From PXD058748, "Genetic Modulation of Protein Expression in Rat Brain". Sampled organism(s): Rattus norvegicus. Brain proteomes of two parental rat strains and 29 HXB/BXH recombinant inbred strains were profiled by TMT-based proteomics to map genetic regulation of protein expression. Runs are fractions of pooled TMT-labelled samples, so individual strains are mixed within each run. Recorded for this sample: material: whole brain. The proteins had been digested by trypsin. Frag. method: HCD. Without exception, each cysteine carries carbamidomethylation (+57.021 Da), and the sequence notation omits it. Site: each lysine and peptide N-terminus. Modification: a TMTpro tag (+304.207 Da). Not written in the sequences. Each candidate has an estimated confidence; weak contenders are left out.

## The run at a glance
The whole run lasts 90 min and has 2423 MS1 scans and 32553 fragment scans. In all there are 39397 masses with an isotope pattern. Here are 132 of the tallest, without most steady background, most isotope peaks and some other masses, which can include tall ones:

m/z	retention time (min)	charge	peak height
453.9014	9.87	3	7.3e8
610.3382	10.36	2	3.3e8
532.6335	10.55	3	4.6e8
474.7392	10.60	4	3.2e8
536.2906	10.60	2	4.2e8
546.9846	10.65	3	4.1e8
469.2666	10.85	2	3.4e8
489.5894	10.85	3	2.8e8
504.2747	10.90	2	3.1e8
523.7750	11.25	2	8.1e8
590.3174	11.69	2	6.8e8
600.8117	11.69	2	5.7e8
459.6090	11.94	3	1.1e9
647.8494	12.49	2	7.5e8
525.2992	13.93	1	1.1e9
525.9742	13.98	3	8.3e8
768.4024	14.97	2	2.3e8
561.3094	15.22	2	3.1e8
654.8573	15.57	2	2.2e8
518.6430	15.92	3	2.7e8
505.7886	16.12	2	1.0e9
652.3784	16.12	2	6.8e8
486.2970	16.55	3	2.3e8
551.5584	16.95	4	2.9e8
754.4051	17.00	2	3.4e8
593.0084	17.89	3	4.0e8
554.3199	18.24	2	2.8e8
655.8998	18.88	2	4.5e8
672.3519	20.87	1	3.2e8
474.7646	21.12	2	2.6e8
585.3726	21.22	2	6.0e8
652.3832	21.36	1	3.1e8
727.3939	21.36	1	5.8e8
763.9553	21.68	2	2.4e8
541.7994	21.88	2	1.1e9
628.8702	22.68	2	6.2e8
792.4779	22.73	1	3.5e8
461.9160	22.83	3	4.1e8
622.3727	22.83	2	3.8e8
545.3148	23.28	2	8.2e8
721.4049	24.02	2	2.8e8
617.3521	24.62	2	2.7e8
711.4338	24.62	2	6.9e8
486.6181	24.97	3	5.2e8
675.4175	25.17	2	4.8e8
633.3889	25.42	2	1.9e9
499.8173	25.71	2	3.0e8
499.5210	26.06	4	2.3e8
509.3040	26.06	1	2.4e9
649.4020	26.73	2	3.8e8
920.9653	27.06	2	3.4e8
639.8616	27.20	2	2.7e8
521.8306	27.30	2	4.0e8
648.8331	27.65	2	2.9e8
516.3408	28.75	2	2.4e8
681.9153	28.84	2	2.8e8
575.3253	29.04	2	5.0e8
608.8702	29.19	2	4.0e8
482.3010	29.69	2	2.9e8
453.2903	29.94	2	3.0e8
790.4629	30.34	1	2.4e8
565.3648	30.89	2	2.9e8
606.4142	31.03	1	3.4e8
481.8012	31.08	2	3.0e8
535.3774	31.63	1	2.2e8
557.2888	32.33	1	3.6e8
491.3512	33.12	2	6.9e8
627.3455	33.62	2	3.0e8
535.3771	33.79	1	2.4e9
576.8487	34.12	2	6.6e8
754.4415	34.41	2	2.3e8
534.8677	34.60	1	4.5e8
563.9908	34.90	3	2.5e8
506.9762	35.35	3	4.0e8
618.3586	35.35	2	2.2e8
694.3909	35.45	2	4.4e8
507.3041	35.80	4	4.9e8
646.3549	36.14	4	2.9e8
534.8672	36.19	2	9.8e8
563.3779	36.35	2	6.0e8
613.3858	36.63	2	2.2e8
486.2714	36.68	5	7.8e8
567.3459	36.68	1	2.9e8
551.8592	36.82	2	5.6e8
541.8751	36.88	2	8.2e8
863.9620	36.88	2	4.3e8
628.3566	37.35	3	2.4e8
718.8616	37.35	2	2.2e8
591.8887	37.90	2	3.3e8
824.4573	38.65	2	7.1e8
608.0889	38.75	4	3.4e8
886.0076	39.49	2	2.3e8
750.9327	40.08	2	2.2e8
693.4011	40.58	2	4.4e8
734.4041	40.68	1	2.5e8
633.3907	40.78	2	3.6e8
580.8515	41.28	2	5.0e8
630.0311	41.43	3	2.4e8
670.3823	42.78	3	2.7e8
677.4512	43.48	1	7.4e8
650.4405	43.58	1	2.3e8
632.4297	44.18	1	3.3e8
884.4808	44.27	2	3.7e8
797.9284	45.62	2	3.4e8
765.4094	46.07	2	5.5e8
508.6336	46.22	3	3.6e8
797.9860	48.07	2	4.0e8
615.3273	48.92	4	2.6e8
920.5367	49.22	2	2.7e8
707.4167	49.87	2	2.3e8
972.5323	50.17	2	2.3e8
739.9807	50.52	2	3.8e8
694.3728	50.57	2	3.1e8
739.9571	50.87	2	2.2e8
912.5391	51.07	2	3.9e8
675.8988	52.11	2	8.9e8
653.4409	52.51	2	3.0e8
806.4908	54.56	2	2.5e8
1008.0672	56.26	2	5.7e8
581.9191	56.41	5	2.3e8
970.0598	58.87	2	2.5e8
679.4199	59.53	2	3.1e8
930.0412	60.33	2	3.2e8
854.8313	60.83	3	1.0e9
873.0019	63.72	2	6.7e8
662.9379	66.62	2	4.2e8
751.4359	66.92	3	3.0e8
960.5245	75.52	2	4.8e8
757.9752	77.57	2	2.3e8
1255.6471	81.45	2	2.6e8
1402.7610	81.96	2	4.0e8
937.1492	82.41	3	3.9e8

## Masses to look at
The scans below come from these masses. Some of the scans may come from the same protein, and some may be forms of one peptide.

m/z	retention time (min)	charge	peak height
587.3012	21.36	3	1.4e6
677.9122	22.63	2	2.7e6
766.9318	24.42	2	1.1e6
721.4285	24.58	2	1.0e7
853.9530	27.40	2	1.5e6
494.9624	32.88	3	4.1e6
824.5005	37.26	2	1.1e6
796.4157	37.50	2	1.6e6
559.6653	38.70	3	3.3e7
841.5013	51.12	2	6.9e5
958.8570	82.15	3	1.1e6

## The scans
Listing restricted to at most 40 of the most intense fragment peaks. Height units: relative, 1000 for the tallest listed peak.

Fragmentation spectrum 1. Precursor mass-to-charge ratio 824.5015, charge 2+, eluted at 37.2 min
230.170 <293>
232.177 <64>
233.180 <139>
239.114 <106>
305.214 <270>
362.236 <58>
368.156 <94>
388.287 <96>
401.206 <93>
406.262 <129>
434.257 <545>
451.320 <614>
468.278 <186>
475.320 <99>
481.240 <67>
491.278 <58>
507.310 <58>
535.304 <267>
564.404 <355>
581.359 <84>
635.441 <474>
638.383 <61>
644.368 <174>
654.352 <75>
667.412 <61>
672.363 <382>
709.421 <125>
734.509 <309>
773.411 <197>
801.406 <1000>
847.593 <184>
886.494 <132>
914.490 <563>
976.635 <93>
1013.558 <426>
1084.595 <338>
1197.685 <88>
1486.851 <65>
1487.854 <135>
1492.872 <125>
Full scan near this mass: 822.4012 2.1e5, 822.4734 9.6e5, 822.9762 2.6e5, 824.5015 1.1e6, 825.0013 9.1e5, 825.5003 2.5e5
Call: ETHEIVALK (50%); alternatively ETHEIVAIK (50%)
Annotation (first sequence): int(TH) = 239.114; cleaved tag = 305.214; int(THE) = 368.156; b4++ = 401.206; a1 = 406.262; b1 = 434.257; y1 = 451.320; int(THEI) = 481.240; a2 = 507.310; b2 = 535.304; y2 = 564.404; y3 = 635.441; a3 = 644.368; b3-H2O = 654.352; b3 = 672.363; y4 = 734.509; a4 = 773.411; b4 = 801.406; y5 = 847.593; a5 = 886.494; b5 = 914.490; y6 = 976.635; b6 = 1013.558; b7 = 1084.595; b8 = 1197.685

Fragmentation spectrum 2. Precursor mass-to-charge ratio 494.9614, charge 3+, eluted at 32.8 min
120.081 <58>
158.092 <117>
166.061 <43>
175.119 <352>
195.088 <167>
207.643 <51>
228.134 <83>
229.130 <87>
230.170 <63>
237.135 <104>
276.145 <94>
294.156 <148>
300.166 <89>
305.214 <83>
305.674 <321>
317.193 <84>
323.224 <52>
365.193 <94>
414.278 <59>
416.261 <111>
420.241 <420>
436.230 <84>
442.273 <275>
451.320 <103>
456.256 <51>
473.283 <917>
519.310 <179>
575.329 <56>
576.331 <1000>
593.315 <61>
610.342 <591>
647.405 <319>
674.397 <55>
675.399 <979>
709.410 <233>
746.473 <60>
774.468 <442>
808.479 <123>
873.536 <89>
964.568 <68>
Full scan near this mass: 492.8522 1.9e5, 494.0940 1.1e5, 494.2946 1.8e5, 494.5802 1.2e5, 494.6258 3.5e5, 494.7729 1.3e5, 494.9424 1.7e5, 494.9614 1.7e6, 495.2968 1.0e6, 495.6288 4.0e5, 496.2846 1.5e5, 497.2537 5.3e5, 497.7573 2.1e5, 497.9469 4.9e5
Call: DVGVVVHGVAAR (99%)
Annotation: y1-NH3 = 158.092; y1 = 175.119; int(HG) = 195.088; int(GVA) = 228.134; y2-NH3 = 229.130; int(VH) = 237.135; int(VHG) = 294.156; y3-NH3 = 300.166; cleaved tag = 305.214; y6++ = 305.674; y3 = 317.193; int(HGVA) = 365.193; y4 = 416.261; b1 = 420.241; y5-NH3 = 456.256; y5 = 473.283; b2 = 519.310; b3 = 576.331; y6-NH3 = 593.315; y6 = 610.342; a4 = 647.405; b4 = 675.399; y7 = 709.410; a5 = 746.473; b5 = 774.468; y8 = 808.479; b6 = 873.536; y10 = 964.568

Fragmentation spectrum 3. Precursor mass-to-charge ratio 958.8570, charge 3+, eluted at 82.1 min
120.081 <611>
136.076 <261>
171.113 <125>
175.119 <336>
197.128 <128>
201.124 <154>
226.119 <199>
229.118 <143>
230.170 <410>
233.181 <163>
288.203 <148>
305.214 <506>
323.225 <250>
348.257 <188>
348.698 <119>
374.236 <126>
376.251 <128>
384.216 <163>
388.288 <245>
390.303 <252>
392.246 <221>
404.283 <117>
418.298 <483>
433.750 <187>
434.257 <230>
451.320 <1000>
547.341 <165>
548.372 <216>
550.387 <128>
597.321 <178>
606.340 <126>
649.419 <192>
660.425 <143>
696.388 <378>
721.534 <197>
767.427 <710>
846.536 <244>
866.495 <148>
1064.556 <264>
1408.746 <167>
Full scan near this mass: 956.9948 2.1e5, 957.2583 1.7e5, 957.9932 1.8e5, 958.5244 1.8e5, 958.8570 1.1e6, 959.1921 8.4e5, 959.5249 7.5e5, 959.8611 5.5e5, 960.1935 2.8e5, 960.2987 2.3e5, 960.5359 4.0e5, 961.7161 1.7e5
Call: EYVAVESLATVSPSLAQSELAHIR (90%)
Annotation: imm. Y = 136.076; y1 = 175.119; y2 = 288.203; cleaved tag = 305.214; b1 = 434.257; b2 = 597.321; b3 = 696.388; b4 = 767.427; b5 = 866.495; b7-H2O = 1064.556; y13 = 1408.746

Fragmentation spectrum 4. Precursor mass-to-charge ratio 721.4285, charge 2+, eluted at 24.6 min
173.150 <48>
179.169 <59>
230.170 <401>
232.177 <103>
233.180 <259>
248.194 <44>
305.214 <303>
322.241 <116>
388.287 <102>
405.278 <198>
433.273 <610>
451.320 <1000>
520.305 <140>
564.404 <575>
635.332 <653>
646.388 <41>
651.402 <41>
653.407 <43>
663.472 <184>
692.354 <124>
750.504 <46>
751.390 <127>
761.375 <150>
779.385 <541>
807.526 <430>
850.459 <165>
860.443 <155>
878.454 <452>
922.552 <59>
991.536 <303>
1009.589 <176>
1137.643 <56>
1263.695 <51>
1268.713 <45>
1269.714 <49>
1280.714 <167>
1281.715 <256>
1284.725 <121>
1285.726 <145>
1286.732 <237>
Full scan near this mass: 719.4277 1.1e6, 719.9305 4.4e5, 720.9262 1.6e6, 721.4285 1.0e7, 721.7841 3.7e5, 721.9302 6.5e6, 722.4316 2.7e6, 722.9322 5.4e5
Call: QSDGSVLK (99%)
Annotation: cleaved tag = 305.214; a1 = 405.278; b1 = 433.273; y1 = 451.320; b2 = 520.305; y2 = 564.404; b3 = 635.332; y3 = 663.472; b4 = 692.354; y4 = 750.504; a5 = 751.390; b5-H2O = 761.375; b5 = 779.385; y5 = 807.526; a6 = 850.459; b6-H2O = 860.443; b6 = 878.454; y6 = 922.552; b7 = 991.536; y7 = 1009.589

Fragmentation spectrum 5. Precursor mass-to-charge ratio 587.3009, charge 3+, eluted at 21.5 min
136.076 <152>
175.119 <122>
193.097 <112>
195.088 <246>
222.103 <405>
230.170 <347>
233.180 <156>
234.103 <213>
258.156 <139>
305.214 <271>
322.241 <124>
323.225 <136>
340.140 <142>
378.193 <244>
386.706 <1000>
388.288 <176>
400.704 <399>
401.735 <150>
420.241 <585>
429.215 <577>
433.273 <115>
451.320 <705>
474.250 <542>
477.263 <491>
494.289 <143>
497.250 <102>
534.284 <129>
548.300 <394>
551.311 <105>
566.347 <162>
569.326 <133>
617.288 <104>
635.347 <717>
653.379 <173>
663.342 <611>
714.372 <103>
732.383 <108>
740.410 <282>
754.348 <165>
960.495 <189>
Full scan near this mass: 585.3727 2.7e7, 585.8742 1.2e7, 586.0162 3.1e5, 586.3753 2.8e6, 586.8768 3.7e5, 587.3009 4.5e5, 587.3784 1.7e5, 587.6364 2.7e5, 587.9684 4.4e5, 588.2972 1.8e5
Call: DGWHGYSSDK (99%)
Annotation: imm. Y = 136.076; int(HG) = 195.088; cleaved tag = 305.214; b4++ = 400.704; b1 = 420.241; b5++ = 429.215; y1 = 451.320; b2 = 477.263; y2 = 566.347; a3 = 635.347; y3 = 653.379; b3 = 663.342; y4 = 740.410; y6 = 960.495

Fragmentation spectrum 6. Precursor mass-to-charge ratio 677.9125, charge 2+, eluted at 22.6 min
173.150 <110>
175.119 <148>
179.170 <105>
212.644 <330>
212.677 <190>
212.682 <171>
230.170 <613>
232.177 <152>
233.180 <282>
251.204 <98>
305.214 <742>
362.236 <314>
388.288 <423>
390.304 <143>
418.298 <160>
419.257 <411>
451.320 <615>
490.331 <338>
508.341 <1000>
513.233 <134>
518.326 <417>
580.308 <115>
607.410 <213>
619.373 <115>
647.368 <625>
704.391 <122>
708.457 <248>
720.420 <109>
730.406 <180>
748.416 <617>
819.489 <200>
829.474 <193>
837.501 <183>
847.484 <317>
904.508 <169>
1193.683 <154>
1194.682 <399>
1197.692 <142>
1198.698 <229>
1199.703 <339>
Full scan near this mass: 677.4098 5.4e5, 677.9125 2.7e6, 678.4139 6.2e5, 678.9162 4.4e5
Call: GGVETVGK (99%)
Annotation: cleaved tag = 305.214; b1 = 362.236; b2 = 419.257; y1 = 451.320; a3 = 490.331; y2 = 508.341; b3 = 518.326; y3 = 607.410; a4 = 619.373; b4 = 647.368; y4 = 708.457; a5 = 720.420; b5-H2O = 730.406; b5 = 748.416; y5-H2O = 819.489; b6-H2O = 829.474; y5 = 837.501; b6 = 847.484; b7 = 904.508

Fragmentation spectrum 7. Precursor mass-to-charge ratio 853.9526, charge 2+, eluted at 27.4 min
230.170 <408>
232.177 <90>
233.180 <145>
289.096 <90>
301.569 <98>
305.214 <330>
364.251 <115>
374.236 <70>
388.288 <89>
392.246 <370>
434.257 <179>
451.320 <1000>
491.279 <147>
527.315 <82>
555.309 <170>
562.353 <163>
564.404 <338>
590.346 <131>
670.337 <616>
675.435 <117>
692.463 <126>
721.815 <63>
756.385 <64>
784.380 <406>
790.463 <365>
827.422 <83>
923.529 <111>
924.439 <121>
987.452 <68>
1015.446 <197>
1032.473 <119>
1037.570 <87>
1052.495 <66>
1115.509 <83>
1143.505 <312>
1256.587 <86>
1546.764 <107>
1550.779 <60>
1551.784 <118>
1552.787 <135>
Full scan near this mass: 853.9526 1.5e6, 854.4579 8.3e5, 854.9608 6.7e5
Call: SYDNACQIK (99%)
Annotation: int(CQ) = 289.096; cleaved tag = 305.214; a1 = 364.251; b1 = 392.246; y1 = 451.320; a2 = 527.315; b2 = 555.309; y2 = 564.404; b3 = 670.337; y3-NH3 = 675.435; y3 = 692.463; a4 = 756.385; b4 = 784.380; y5 = 923.529; a6 = 987.452; b6 = 1015.446; y6 = 1037.570; a7 = 1115.509; b7 = 1143.505; b8 = 1256.587

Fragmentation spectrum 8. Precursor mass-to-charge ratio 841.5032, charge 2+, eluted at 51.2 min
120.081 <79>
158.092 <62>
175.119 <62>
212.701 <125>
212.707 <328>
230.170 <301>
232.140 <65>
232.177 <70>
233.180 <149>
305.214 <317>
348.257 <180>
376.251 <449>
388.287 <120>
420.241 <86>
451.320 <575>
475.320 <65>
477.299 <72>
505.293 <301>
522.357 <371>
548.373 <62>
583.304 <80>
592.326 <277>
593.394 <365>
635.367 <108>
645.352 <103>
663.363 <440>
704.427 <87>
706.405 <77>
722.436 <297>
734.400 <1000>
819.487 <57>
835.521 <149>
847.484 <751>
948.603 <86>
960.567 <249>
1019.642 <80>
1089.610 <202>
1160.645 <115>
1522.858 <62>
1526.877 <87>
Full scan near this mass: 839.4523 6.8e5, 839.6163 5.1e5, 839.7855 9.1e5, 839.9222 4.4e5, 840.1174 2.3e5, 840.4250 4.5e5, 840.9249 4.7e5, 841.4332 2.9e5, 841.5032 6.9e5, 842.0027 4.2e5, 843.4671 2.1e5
Call: AESAALIEAAK (99%)
Annotation: cleaved tag = 305.214; a1 = 348.257; b1 = 376.251; y1 = 451.320; a2 = 477.299; b2 = 505.293; y2 = 522.357; b3 = 592.326; y3 = 593.394; a4 = 635.367; b4-H2O = 645.352; b4 = 663.363; y4-H2O = 704.427; a5 = 706.405; y4 = 722.436; b5 = 734.400; a6 = 819.487; y5 = 835.521; b6 = 847.484; y6 = 948.603; b7 = 960.567; y7 = 1019.642; b8 = 1089.610; b9 = 1160.645

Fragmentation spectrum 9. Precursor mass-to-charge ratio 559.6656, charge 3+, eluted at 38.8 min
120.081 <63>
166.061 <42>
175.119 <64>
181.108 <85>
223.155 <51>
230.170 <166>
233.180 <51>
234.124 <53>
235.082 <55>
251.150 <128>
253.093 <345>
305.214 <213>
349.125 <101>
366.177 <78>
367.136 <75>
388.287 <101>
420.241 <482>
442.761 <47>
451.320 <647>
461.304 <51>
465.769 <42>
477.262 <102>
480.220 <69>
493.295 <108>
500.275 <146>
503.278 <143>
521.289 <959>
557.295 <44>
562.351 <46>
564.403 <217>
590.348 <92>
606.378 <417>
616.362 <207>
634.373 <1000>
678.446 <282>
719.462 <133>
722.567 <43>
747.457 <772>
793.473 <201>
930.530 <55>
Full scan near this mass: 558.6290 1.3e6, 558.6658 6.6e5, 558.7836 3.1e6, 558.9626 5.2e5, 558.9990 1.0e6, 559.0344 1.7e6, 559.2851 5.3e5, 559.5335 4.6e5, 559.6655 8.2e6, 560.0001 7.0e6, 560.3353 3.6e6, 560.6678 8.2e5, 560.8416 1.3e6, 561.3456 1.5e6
Call: DTILHDNLK (99%)
Annotation: int(LH-CO) = 223.155; int(LH) = 251.150; int(HD) = 253.093; cleaved tag = 305.214; int(LHD) = 366.177; int(HDN) = 367.136; b1 = 420.241; b5++ = 442.761; y1 = 451.320; y5++ = 465.769; int(LHDN) = 480.220; a2 = 493.295; b6++ = 500.275; b2-H2O = 503.278; b2 = 521.289; b7++ = 557.295; y2 = 564.403; a3 = 606.378; b3-H2O = 616.362; b3 = 634.373; y3 = 678.446; a4 = 719.462; b4 = 747.457; y4 = 793.473; y5 = 930.530

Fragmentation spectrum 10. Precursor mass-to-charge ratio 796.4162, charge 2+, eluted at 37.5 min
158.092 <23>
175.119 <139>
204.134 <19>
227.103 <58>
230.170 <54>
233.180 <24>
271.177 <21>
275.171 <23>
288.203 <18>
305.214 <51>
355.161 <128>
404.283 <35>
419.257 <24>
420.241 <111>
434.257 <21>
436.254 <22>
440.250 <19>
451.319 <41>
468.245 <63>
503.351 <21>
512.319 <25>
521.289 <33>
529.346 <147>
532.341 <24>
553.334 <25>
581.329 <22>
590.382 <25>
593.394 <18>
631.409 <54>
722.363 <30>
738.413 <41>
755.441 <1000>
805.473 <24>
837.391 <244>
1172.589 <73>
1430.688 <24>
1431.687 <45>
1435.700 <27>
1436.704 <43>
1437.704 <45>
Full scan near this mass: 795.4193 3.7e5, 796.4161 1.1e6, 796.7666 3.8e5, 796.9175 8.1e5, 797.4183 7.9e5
Call: DTSNDPEQLLR (99%)
Annotation: y1-NH3 = 158.092; y1 = 175.119; int(PE) = 227.103; y2-NH3 = 271.177; y2 = 288.203; cleaved tag = 305.214; int(PEQ) = 355.161; b1 = 420.241; int(PEQL) = 468.245; y4-NH3 = 512.319; b2 = 521.289; y4 = 529.346; int(PEQLL) = 581.329; b4 = 722.363; y6-NH3 = 738.413; y6 = 755.441; b5 = 837.391; y10 = 1172.589

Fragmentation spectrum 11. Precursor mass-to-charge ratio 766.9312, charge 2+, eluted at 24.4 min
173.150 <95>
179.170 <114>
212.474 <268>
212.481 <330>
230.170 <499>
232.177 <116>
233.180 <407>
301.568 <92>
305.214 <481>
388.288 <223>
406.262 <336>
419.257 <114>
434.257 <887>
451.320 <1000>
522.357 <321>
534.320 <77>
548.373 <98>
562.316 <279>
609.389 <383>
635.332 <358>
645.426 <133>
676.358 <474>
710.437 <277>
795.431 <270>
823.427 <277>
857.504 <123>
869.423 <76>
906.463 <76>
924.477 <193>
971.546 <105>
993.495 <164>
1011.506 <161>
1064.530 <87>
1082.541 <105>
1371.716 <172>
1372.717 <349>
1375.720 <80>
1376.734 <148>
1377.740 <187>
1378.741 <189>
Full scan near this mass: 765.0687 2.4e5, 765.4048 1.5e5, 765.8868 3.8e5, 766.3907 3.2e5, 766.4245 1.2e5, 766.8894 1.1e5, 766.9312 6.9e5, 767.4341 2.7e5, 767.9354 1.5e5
Call: EQNFTSAK (99%)
Annotation: cleaved tag = 305.214; a1 = 406.262; b1 = 434.257; y1 = 451.320; y2 = 522.357; a2 = 534.320; b2 = 562.316; y3 = 609.389; b3 = 676.358; y4 = 710.437; a4 = 795.431; b4 = 823.427; y5 = 857.504; b5-H2O = 906.463; b5 = 924.477; y6 = 971.546; b6-H2O = 993.495; b6 = 1011.506; b7-H2O = 1064.530; b7 = 1082.541

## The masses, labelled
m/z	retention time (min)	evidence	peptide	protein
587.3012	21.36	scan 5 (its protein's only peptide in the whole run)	DGWHGYSSDK	Safb2 (rests on one peptide)
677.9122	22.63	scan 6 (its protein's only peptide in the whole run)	GGVETVGK	Ulk1 (rests on one peptide)
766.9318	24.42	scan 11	EQNFTSAK	Cd47
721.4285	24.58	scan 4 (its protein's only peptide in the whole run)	QSDGSVLK	Tgm2 (rests on one peptide)
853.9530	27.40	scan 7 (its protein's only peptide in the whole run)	SYDNACQIK	Tmeff2 (rests on one peptide)
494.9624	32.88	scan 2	DVGVVVHGVAAR	Pld2
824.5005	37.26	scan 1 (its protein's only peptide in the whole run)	ETHEIVALK (I or L uncertain)	Cdkl5 (rests on one peptide)
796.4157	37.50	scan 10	DTSNDPEQLLR	Otulin
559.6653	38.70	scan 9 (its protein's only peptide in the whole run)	DTILHDNLK	Gna13 (rests on one peptide)
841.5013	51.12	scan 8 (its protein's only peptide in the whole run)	AESAALIEAAK	Cnot10 (rests on one peptide)
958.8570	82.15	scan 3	EYVAVESLATVSPSLAQSELAHIR	Pld2

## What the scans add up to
- Scans 2 and 3: 2 peptides of Phospholipase D2 (Pld2, P70498). These scans cover residues 542-553 and 877-900 of its 933 residues.